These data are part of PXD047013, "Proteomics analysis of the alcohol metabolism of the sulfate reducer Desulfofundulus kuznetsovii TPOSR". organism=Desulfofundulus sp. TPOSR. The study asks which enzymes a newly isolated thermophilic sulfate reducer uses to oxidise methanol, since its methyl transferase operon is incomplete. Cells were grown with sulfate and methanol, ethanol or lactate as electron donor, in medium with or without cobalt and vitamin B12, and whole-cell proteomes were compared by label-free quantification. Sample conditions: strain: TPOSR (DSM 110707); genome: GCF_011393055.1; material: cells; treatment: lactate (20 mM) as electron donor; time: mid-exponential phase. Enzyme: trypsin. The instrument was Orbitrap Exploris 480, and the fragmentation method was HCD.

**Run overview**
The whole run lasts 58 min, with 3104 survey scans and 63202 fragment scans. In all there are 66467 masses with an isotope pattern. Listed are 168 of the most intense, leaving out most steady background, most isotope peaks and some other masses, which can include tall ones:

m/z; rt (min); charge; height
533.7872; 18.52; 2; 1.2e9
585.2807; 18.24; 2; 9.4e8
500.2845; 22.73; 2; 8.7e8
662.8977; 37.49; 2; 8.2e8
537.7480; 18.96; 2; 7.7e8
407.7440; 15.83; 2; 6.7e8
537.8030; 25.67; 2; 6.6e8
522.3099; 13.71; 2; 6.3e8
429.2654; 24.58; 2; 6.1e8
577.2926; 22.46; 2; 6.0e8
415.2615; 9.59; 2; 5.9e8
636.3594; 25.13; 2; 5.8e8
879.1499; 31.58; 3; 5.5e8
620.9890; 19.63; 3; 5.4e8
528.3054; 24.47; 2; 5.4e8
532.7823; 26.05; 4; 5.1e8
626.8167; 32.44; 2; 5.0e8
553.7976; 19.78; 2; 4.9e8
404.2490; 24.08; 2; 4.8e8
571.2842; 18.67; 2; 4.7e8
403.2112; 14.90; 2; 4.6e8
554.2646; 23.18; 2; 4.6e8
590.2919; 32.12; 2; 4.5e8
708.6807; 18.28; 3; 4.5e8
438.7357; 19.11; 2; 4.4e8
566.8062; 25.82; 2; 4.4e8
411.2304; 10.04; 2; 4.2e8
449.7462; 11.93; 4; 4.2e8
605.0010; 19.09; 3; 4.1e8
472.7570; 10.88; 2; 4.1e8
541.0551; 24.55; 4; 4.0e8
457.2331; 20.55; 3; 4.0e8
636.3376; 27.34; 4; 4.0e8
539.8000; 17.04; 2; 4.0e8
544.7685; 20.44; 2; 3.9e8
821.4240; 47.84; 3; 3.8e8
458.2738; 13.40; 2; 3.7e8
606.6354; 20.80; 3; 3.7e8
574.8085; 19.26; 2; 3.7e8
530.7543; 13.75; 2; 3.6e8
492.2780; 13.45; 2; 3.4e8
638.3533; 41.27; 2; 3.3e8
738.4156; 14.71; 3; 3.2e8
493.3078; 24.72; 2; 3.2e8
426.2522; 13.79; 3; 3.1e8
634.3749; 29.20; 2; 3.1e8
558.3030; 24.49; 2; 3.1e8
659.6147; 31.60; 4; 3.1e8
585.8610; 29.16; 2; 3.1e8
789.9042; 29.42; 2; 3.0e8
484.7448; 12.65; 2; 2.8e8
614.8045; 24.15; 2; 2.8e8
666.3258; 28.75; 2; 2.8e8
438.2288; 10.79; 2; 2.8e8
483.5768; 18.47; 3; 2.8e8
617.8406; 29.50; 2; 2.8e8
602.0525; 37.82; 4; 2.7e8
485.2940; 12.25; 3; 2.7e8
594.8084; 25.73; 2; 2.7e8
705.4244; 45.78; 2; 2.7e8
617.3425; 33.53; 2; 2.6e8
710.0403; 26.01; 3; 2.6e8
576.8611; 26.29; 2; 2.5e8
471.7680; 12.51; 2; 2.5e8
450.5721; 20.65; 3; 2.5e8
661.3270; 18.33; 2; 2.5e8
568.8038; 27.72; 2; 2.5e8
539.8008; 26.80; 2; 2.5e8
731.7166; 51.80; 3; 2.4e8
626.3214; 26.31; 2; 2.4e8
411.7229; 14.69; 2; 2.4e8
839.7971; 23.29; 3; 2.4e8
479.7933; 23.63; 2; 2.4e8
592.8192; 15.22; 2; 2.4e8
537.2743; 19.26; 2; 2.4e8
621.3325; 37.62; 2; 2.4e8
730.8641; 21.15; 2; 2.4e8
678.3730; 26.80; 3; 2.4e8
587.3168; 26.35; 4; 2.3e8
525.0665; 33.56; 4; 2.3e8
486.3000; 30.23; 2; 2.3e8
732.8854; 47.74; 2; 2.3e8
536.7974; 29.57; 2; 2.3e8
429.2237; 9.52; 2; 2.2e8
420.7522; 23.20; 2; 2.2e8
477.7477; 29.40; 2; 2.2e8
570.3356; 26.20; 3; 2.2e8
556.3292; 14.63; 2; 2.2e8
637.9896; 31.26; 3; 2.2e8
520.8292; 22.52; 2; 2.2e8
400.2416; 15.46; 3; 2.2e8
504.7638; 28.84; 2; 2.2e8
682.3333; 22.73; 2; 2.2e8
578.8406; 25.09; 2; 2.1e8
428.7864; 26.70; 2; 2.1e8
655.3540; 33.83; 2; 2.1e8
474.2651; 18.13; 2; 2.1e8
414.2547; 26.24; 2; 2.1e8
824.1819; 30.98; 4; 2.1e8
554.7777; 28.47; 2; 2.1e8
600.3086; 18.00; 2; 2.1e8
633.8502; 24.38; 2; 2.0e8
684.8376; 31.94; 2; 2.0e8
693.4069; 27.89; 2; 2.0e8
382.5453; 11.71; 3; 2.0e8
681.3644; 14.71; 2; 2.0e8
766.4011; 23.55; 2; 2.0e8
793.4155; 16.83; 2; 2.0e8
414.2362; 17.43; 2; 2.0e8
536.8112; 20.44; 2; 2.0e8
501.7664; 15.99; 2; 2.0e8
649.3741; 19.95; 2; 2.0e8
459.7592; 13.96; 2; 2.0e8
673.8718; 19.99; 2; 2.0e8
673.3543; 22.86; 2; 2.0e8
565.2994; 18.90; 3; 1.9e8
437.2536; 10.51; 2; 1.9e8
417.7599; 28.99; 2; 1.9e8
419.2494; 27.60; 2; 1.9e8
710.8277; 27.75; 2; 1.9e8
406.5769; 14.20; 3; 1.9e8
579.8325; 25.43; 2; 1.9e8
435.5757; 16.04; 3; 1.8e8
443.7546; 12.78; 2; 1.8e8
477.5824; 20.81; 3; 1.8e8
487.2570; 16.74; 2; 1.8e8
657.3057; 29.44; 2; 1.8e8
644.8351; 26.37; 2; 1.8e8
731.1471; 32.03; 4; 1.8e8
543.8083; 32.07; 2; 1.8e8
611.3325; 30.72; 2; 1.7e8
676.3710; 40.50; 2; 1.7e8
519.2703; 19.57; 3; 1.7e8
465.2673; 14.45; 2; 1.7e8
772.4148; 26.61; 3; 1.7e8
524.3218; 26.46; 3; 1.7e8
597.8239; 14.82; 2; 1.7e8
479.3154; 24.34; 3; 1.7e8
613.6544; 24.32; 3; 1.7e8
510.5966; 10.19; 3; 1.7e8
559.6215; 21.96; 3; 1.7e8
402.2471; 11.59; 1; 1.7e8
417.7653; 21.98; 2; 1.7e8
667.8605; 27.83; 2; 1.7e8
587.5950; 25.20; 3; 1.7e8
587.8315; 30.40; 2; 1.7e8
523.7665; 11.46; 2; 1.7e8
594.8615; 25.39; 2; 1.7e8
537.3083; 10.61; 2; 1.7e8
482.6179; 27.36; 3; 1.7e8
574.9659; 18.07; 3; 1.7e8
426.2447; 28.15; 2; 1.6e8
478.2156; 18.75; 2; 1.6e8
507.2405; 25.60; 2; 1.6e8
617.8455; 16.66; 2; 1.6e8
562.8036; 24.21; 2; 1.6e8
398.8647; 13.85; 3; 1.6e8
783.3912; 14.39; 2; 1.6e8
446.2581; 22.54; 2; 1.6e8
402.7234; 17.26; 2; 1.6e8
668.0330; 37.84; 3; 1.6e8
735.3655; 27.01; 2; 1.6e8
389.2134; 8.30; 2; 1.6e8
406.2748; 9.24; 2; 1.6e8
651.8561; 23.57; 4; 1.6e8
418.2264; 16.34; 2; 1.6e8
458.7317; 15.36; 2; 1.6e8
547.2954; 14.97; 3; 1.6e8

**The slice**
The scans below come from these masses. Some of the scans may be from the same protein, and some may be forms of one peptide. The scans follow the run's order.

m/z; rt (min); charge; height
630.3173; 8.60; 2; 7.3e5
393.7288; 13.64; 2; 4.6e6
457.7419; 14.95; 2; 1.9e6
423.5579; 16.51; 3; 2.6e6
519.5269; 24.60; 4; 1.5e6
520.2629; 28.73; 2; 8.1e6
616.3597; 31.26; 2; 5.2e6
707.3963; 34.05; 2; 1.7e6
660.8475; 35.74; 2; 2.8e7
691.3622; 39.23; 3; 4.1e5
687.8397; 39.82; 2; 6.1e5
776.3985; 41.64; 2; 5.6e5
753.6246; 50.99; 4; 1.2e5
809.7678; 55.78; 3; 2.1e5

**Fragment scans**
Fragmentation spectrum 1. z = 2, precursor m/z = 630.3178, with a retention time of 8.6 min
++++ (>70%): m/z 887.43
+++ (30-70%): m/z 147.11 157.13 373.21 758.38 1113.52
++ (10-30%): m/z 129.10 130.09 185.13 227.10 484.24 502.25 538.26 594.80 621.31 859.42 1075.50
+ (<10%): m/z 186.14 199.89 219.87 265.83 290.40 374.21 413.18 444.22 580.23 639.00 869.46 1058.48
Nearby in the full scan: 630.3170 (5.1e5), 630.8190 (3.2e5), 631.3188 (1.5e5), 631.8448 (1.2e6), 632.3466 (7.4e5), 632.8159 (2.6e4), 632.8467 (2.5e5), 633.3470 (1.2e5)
Assignments: 147.11 -> y1 | 502.25 -> y4 | 1075.50 -> y9 | 538.26 -> y9++ | 594.80 -> y10++ | 185.13 -> b2 | 373.21 -> b4 | 758.38 -> b7 | 887.43 -> b8 | 444.22 -> b8++ | 1113.52 -> b10 | 129.10 -> y1-H2O | 130.09 -> y1-NH3 | 484.24 -> y4-H2O | 1058.48 -> y9-NH3 | 157.13 -> a2 | 621.31 -> precursor-H2O++ | 227.10 -> int. EP
Rank 1: ALSTRNDEPEK
How sure: 99%
Protein: 3-oxoacyl-[acyl-carrier-protein] synthase 2 (SAMN02745219_01232, A0A1M6EKQ5, Desulfofundulus thermosubterraneus)

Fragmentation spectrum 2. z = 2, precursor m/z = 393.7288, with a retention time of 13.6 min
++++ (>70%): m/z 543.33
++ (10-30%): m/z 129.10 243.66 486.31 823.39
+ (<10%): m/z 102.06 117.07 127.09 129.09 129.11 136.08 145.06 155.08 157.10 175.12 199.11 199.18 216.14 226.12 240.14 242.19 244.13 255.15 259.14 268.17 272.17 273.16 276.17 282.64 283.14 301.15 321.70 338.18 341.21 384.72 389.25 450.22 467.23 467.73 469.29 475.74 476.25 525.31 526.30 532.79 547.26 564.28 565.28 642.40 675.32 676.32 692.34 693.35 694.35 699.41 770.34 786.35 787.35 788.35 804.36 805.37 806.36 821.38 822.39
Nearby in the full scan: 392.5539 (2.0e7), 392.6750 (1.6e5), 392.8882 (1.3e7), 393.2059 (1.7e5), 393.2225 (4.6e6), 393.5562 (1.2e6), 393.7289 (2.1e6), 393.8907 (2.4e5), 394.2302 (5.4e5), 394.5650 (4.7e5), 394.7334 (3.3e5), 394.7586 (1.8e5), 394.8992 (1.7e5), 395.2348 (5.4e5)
Assignments: 175.12 -> y1 | 276.17 -> y2 | 389.25 -> y3 | 486.31 -> y4 | 243.66 -> y4++ | 543.33 -> y5 | 272.17 -> y5++ | 642.40 -> y6 | 321.70 -> y6++ | 699.41 -> y7 | 145.06 -> b2 | 244.13 -> b3 | 301.15 -> b4 | 259.14 -> y2-NH3 | 526.30 -> y5-NH3 | 341.21 -> y7-H2O++ | 226.12 -> b3-H2O | 283.14 -> b4-H2O | 117.07 -> a2 | 216.14 -> a3 | 273.16 -> a4 | 384.72 -> precursor-H2O++ | 127.09 -> int. GP-CO | 129.10 -> int. GV-CO | 155.08 -> int. GP | 157.10 -> int. GV | 268.17 -> int. GPI | 129.11 -> imm(R)
Rank 1: SGVGPITR
How sure: 99%
Protein: 3-oxoacyl-[acyl-carrier-protein] synthase 2 (SAMN02745219_01232, A0A1M6EKQ5, Desulfofundulus thermosubterraneus)

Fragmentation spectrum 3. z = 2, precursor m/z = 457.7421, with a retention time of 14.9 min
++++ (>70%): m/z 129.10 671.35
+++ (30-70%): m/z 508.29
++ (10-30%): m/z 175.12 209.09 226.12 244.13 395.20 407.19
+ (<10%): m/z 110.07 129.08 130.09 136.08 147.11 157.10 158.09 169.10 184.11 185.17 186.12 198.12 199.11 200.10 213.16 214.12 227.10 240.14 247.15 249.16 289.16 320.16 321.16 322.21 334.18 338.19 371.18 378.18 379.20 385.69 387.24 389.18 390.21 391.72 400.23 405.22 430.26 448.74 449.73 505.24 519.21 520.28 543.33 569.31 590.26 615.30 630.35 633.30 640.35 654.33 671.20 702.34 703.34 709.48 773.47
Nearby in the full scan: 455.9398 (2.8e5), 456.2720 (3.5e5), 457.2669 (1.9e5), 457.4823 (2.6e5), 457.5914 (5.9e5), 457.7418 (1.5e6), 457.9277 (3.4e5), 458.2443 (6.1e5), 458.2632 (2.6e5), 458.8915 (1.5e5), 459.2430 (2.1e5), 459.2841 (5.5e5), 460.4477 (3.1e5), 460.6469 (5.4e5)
Assignments: 175.12 -> y1 | 338.19 -> y2 | 395.20 -> y3 | 508.29 -> y4 | 671.35 -> y5 | 400.23 -> y6++ | 244.13 -> b2 | 407.19 -> b3 | 520.28 -> b4 | 158.09 -> y1-NH3 | 321.16 -> y2-NH3 | 378.18 -> y3-NH3 | 654.33 -> y5-NH3 | 391.72 -> y6-NH3++ | 226.12 -> b2-H2O | 227.10 -> b2-NH3 | 389.18 -> b3-H2O | 379.20 -> a3 | 448.74 -> precursor-H2O++ | 334.18 -> int. YLG | 136.08 -> imm(Y)
Rank 1: DKYLGYR
How sure: 99%
Protein: Undecaprenyl-phosphate galactose phosphotransferase WbaP (wbaP, A0A6N7ITQ8, Desulfofundulus thermobenzoicus)

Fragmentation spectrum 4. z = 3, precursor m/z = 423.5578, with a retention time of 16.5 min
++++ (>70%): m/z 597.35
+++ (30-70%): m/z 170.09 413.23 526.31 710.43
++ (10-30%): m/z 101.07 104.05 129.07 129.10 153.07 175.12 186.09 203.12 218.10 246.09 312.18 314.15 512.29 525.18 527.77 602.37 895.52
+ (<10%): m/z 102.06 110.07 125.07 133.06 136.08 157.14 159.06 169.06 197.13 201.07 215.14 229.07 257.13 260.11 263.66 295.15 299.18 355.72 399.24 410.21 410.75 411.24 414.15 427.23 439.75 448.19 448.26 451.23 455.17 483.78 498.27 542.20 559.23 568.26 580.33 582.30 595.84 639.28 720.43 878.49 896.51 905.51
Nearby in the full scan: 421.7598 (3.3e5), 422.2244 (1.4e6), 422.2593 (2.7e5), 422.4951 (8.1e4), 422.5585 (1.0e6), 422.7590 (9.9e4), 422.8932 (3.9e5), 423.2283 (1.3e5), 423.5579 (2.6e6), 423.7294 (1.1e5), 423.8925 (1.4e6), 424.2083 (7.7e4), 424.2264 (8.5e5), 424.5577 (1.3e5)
Assignments: 175.12 -> y1 | 312.18 -> y2 | 413.23 -> y3 | 526.31 -> y4 | 263.66 -> y4++ | 597.35 -> y5 | 299.18 -> y5++ | 710.43 -> y6 | 355.72 -> y6++ | 895.52 -> y8 | 448.26 -> y8++ | 483.78 -> y9++ | 512.29 -> y10++ | 246.09 -> b2 | 559.23 -> b6 | 295.15 -> y2-NH3 | 580.33 -> y5-NH3 | 410.75 -> y7-H2O++ | 411.24 -> y7-NH3++ | 878.49 -> y8-NH3 | 439.75 -> y8-NH3++ | 229.07 -> b2-NH3 | 414.15 -> b5-NH3 | 542.20 -> b6-NH3 | 218.10 -> a2 | 129.07 -> int. GA | 186.09 -> int. GQ | 197.13 -> int. IT-H2O | 215.14 -> int. IT | 257.13 -> int. AGQ | 260.11 -> int. MGA | 314.15 -> int. GAGQ | 101.07 -> imm(Q) | 104.05 -> imm(M) | 110.07 -> imm(H)
Rank 1: NMGAGQIAITHR
How sure: 99%
Protein: 3-oxoacyl-[acyl-carrier-protein] synthase 2 (SAMN02745219_01232, A0A1M6EKQ5, Desulfofundulus thermosubterraneus)

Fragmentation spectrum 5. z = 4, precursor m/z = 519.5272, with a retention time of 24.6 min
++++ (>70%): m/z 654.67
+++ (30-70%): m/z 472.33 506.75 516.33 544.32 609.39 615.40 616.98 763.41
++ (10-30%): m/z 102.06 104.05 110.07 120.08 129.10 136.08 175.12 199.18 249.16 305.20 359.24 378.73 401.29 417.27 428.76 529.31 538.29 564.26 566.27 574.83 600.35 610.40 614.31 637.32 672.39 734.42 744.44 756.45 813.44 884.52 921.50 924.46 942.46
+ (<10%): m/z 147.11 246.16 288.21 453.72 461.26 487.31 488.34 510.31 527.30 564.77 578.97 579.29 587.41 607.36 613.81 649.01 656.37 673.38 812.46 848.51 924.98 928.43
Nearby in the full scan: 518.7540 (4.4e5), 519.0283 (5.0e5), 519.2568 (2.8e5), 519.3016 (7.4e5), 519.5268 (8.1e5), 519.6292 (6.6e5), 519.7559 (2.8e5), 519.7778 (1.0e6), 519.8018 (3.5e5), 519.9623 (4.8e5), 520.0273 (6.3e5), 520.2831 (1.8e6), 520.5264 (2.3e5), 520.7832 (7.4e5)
Assignments: none
Rank 1: not identified

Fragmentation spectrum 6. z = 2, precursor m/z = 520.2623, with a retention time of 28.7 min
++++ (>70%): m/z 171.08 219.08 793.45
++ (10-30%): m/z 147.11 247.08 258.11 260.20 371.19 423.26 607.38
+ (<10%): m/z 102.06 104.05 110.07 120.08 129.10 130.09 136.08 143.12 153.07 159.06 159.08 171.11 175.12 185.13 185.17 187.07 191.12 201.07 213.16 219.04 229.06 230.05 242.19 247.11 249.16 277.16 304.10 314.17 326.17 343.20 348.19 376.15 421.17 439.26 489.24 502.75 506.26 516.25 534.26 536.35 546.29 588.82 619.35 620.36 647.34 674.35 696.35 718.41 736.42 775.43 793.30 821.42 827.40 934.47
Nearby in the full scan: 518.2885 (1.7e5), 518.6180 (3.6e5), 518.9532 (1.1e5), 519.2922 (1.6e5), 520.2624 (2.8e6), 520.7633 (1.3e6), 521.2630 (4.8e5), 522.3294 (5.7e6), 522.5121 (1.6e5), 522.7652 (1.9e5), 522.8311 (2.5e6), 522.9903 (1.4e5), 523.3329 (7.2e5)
Assignments: 147.11 -> y1 | 260.20 -> y2 | 423.26 -> y3 | 536.35 -> y4 | 607.38 -> y5 | 736.42 -> y6 | 793.45 -> y7 | 247.08 -> b2 | 304.10 -> b3 | 129.10 -> y1-H2O | 130.09 -> y1-NH3 | 242.19 -> y2-H2O | 718.41 -> y6-H2O | 775.43 -> y7-H2O | 229.06 -> b2-H2O | 219.08 -> a2 | 159.08 -> int. GE-CO | 185.13 -> int. AL | 187.07 -> int. GE | 249.16 -> int. LY-CO | 258.11 -> int. GEA | 277.16 -> int. LY | 314.17 -> int. EAL | 348.19 -> int. ALY | 371.19 -> int. GEAL | 102.06 -> imm(E) | 104.05 -> imm(M) | 136.08 -> imm(Y)
Rank 1: DMGEALYLK
How sure: 99%
Protein: Methionine synthase II (Cobalamin-independent) (SAMN02745219_00626, A0A1M6CC59, Desulfofundulus thermosubterraneus)

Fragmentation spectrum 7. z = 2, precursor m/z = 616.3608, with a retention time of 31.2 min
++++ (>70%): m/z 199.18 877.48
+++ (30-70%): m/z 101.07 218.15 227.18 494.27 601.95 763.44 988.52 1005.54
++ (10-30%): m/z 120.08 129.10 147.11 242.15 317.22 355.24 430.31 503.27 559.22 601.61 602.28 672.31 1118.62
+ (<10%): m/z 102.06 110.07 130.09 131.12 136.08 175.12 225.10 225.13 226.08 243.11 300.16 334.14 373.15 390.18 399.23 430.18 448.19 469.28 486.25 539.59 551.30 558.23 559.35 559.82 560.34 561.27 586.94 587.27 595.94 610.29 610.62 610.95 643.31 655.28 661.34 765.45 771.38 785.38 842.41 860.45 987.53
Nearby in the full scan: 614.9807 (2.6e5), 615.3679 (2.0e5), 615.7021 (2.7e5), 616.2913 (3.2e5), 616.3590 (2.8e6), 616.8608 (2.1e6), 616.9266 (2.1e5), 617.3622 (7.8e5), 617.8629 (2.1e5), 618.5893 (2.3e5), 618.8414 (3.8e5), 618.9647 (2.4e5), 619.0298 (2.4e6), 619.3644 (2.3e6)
Assignments: 147.11 -> y1 | 218.15 -> y2 | 317.22 -> y3 | 430.31 -> y4 | 559.35 -> y5 | 763.44 -> y7 | 877.48 -> y8 | 1005.54 -> y9 | 503.27 -> y9++ | 1118.62 -> y10 | 559.82 -> y10++ | 227.18 -> b2 | 355.24 -> b3 | 469.28 -> b4 | 129.10 -> y1-H2O | 130.09 -> y1-NH3 | 860.45 -> y8-NH3 | 987.53 -> y9-H2O | 988.52 -> y9-NH3 | 494.27 -> y9-H2O++ | 551.30 -> y10-NH3++ | 199.18 -> a2 | 242.15 -> int. LQ | 243.11 -> int. QN | 300.16 -> int. GEL | 334.14 -> int. FGE | 390.18 -> int. QNF | 399.23 -> int. GELV | 448.19 -> int. NFGE | 101.07 -> imm(Q) | 102.06 -> imm(E) | 120.08 -> imm(F)
Rank 1: ILQNFGELVAK
How sure: 99%
Protein: Imidazole glycerol phosphate synthase subunit HisH (hisH, A0A1M6IUJ3, Desulfofundulus thermosubterraneus)

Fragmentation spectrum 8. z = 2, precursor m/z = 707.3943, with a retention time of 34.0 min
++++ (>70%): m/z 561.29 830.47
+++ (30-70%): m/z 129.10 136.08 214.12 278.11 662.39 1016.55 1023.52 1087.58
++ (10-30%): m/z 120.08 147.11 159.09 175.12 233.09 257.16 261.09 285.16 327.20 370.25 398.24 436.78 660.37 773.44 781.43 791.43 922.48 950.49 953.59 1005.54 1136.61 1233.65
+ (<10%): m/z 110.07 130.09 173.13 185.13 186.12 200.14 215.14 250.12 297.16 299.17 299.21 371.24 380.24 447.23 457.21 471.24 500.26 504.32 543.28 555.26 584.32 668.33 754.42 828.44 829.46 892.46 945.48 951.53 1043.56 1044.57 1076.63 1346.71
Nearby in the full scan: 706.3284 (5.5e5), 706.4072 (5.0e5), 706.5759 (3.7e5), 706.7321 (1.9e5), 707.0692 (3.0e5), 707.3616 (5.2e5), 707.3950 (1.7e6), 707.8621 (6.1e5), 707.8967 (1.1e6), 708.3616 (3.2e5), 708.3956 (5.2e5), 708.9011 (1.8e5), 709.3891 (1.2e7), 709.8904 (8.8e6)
Assignments: 147.11 -> y1 | 561.29 -> y5 | 660.37 -> y6 | 773.44 -> y7 | 830.47 -> y8 | 1016.55 -> y9 | 1087.58 -> y10 | 214.12 -> b3 | 327.20 -> b4 | 398.24 -> b5 | 584.32 -> b6 | 754.42 -> b8 | 129.10 -> y1-H2O | 130.09 -> y1-NH3 | 543.28 -> y5-H2O | 500.26 -> y9-NH3++ | 186.12 -> a3 | 299.21 -> a4 | 370.25 -> a5 | 159.09 -> imm(W)
Rank 1: GGVIAWGIVPTSEK
How sure: 99%
Protein: Methionine synthase II (Cobalamin-independent) (SAMN02745219_00626, A0A1M6CC59, Desulfofundulus thermosubterraneus)

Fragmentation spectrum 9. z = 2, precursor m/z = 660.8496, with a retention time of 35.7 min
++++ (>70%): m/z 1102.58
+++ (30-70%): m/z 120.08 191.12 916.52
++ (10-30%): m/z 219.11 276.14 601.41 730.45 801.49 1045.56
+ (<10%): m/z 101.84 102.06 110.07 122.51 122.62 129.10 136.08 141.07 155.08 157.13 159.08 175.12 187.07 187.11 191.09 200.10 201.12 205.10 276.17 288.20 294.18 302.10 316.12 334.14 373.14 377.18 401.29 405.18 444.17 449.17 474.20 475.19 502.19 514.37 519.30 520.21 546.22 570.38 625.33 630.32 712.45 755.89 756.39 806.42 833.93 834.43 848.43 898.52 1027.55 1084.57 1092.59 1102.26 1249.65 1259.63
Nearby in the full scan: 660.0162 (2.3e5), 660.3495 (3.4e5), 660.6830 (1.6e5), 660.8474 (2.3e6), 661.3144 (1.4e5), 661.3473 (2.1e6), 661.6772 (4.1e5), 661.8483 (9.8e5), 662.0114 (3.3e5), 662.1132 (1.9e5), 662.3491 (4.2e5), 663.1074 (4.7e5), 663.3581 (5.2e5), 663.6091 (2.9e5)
Assignments: 175.12 -> y1 | 288.20 -> y2 | 401.29 -> y3 | 514.37 -> y4 | 601.41 -> y5 | 730.45 -> y6 | 801.49 -> y7 | 916.52 -> y8 | 1045.56 -> y9 | 1102.58 -> y10 | 1249.65 -> y11 | 625.33 -> y11++ | 219.11 -> b2 | 276.14 -> b3 | 405.18 -> b4 | 520.21 -> b5 | 712.45 -> y6-H2O | 1027.55 -> y9-H2O | 1084.57 -> y10-H2O | 502.19 -> b5-H2O | 191.12 -> a2 | 377.18 -> a4 | 159.08 -> int. GE-CO | 187.07 -> int. GE | 201.12 -> int. SL | 205.10 -> int. FG | 302.10 -> int. GED | 316.12 -> int. EDA | 334.14 -> int. FGE | 373.14 -> int. GEDA | 449.17 -> int. FGED | 102.06 -> imm(E) | 120.08 -> imm(F)
Rank 1: AFGEDAESLLLR
How sure: 99%
Protein: Methionine synthase II (Cobalamin-independent) (SAMN02745219_00626, A0A1M6CC59, Desulfofundulus thermosubterraneus)

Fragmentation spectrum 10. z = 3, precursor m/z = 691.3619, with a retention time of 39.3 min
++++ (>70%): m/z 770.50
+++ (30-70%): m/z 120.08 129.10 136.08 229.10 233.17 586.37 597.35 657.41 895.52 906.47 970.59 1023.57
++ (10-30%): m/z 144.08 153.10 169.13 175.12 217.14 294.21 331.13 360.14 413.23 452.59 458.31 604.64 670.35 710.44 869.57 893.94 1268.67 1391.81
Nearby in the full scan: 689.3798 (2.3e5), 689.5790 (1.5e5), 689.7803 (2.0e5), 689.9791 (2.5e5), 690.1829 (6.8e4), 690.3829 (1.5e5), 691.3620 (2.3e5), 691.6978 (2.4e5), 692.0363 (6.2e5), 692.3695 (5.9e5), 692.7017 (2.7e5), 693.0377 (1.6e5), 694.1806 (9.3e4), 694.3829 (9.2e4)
Against scan 4, the neutral mass is about 803.41 Da heavier. The peaks in common include scan 4's y1, y3, y5, y6 and y8.
Assignments: 175.12 -> y1 | 413.23 -> y3 | 597.35 -> y5 | 710.44 -> y6 | 895.52 -> y8 | 1023.57 -> y10 | 1268.67 -> y12 | 670.35 -> y13++ | 906.47 -> y17++ | 604.64 -> y17+++ | 233.17 -> a2 | 229.10 -> int. PM | 360.14 -> int. PMM | 120.08 -> imm(F)
Rank 1: FIPMMIANMGAGQIAITHR
How sure: 99%
Protein: 3-oxoacyl-[acyl-carrier-protein] synthase 2 (SAMN02745219_01232, A0A1M6EKQ5, Desulfofundulus thermosubterraneus)

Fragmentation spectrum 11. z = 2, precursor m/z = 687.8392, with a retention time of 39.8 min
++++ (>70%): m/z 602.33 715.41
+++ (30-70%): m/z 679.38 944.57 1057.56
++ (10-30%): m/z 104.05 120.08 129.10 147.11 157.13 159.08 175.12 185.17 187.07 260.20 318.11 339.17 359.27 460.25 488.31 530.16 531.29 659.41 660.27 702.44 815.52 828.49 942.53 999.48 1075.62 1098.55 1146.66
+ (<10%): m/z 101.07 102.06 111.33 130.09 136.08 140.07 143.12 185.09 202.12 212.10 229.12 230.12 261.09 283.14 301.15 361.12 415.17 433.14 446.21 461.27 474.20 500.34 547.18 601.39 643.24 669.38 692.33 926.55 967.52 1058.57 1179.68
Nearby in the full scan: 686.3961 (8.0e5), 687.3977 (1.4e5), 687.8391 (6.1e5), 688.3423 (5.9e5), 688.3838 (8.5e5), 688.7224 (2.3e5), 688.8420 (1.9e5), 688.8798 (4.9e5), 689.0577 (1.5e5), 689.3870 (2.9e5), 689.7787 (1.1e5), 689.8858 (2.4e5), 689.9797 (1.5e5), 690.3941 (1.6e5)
Assignments: 175.12 -> y1 | 460.25 -> y4 | 531.29 -> y5 | 602.33 -> y6 | 715.41 -> y7 | 828.49 -> y8 | 942.53 -> y9 | 1057.56 -> y10 | 187.07 -> b2 | 318.11 -> b3 | 433.14 -> b4 | 547.18 -> b5 | 660.27 -> b6 | 530.16 -> b5-NH3 | 643.24 -> b6-NH3 | 159.08 -> a2 | 229.12 -> int. LD | 474.20 -> int. MDNL | 104.05 -> imm(M)
Rank 1: DAMDNLIAAGLDR
How sure: 99%
Protein: Imidazole glycerol phosphate synthase subunit HisH (hisH, A0A1M6IUJ3, Desulfofundulus thermosubterraneus)
Probable co-eluting peptide: QTAMELTIEVLK, 2+, precursor 688.38. Ions: 147.11 -> y1 | 230.12 -> b2 | 260.20 -> y2 | 301.15 -> b3 | 359.27 -> y3 | 488.31 -> y4 | 601.39 -> y5 | 702.44 -> y6 | 815.52 -> y7 | 944.57 -> y8

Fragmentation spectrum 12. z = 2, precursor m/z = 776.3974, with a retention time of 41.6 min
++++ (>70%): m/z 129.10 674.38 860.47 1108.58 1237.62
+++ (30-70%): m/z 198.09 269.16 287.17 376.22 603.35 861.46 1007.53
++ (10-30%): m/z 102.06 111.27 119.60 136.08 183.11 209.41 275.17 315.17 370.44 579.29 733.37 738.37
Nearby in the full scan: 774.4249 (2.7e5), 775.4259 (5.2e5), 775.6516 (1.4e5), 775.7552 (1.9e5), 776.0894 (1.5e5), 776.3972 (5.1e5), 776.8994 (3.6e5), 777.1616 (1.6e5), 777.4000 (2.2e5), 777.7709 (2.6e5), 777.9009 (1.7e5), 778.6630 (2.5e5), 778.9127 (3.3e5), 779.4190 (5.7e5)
Assignments: 275.17 -> y3 | 376.22 -> y4 | 603.35 -> y6 | 674.38 -> y7 | 860.47 -> y8 | 1007.53 -> y9 | 1108.58 -> y10 | 1237.62 -> y11 | 315.17 -> b4 | 129.10 -> y1-H2O | 198.09 -> b3-H2O | 287.17 -> a4 | 102.06 -> imm(E)
Rank 1: GTGVETFWANITAGK
How sure: 99%
Protein: 3-oxoacyl-[acyl-carrier-protein] synthase 2 (SAMN02745219_01232, A0A1M6EKQ5, Desulfofundulus thermosubterraneus)

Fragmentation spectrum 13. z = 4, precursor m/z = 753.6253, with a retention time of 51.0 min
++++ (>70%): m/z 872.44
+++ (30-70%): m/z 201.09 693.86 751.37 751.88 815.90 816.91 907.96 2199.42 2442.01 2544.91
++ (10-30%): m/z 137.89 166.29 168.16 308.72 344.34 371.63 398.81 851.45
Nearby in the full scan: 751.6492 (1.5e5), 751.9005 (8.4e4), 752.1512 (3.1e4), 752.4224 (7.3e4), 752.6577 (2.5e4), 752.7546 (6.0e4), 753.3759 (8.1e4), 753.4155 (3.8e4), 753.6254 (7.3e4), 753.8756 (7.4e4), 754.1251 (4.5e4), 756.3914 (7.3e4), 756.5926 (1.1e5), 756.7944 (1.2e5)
Assignments: 693.86 -> y12++ | 751.37 -> y13++ | 815.90 -> y14++ | 872.44 -> y15++ | 907.96 -> y16++
Rank 1: FTQFALAATNMALEDAGLDLEQVDRDR picked at isotope +1
How sure: 60%
Protein: 3-oxoacyl-[acyl-carrier-protein] synthase 2 (SAMN02745219_01232, A0A1M6EKQ5, Desulfofundulus thermosubterraneus), if the peptide is right

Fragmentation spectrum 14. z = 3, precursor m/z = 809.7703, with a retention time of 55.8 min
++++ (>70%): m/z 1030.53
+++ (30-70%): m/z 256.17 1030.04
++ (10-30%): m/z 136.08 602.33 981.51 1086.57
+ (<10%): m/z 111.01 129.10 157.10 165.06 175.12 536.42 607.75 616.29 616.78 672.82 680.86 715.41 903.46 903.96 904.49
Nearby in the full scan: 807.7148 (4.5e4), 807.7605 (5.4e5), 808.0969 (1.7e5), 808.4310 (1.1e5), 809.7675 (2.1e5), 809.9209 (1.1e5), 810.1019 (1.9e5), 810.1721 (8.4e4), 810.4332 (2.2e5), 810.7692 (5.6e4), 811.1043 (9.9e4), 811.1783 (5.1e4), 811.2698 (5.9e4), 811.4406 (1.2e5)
Relative to scan 11, the neutral mass is about 1052.63 Da heavier. Recurring here: that scan's y1, y6 and y7.
Assignments: 175.12 -> y1 | 602.33 -> y6 | 715.41 -> y7 | 903.46 -> y17++ | 981.51 -> y19++ | 1030.04 -> y20++ | 1086.57 -> y21++ | 157.10 -> b2 | 256.17 -> b3 | 904.49 -> b18-H2O++ | 129.10 -> a2 | 903.96 -> y17++ isotope
Rank 1: GVVLPGVGAFRDAMDNLIAAGLDR
How sure: 90%
Protein: Imidazole glycerol phosphate synthase subunit HisH (hisH, A0A1M6IUJ3, Desulfofundulus thermosubterraneus)

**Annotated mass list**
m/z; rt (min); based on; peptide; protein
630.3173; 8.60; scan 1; ALSTRNDEPEK; 3-oxoacyl-[acyl-carrier-protein] synthase 2 (A0A1M6EKQ5)
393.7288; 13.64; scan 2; SGVGPITR; 3-oxoacyl-[acyl-carrier-protein] synthase 2 (A0A1M6EKQ5)
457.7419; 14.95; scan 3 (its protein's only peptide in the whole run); DKYLGYR; wbaP (rests on one peptide)
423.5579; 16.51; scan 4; NMGAGQIAITHR; 3-oxoacyl-[acyl-carrier-protein] synthase 2 (A0A1M6EKQ5)
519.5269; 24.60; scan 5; unknown; -
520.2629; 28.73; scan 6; DMGEALYLK; Methionine synthase II (Cobalamin-independent) (A0A1M6CC59)
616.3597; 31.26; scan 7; ILQNFGELVAK; hisH
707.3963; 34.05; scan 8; GGVIAWGIVPTSEK; Methionine synthase II (Cobalamin-independent) (A0A1M6CC59)
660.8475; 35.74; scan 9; AFGEDAESLLLR; Methionine synthase II (Cobalamin-independent) (A0A1M6CC59)
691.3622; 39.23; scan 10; FIPMMIANMGAGQIAITHR; 3-oxoacyl-[acyl-carrier-protein] synthase 2 (A0A1M6EKQ5)
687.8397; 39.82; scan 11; DAMDNLIAAGLDR; hisH
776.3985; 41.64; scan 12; GTGVETFWANITAGK; 3-oxoacyl-[acyl-carrier-protein] synthase 2 (A0A1M6EKQ5)
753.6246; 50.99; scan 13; FTQFALAATNMALEDAGLDLEQVDRDR picked at isotope +1 (uncertain); 3-oxoacyl-[acyl-carrier-protein] synthase 2 (A0A1M6EKQ5), if the peptide is right
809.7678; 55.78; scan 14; GVVLPGVGAFRDAMDNLIAAGLDR; hisH

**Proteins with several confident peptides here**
- Scans 1, 2, 4, 10 and 12: 5 peptides of 3-oxoacyl-[acyl-carrier-protein] synthase 2 (SAMN02745219_01232, A0A1M6EKQ5, Desulfofundulus thermosubterraneus). These scans cover residues 17-39, 133-151 and 207-217 of its 411 residues. Scan 13 may belong here too.
- Scans 6, 8 and 9: 3 peptides of Methionine synthase II (Cobalamin-independent) (SAMN02745219_00626, A0A1M6CC59, Desulfofundulus thermosubterraneus). These scans cover residues 124-132 and 274-299 of its 356 residues.
- Scans 7, 11 and 14: 3 peptides of Imidazole glycerol phosphate synthase subunit HisH (hisH, A0A1M6IUJ3, Desulfofundulus thermosubterraneus). These scans cover residues 40-63 and 192-202 of its 203 residues.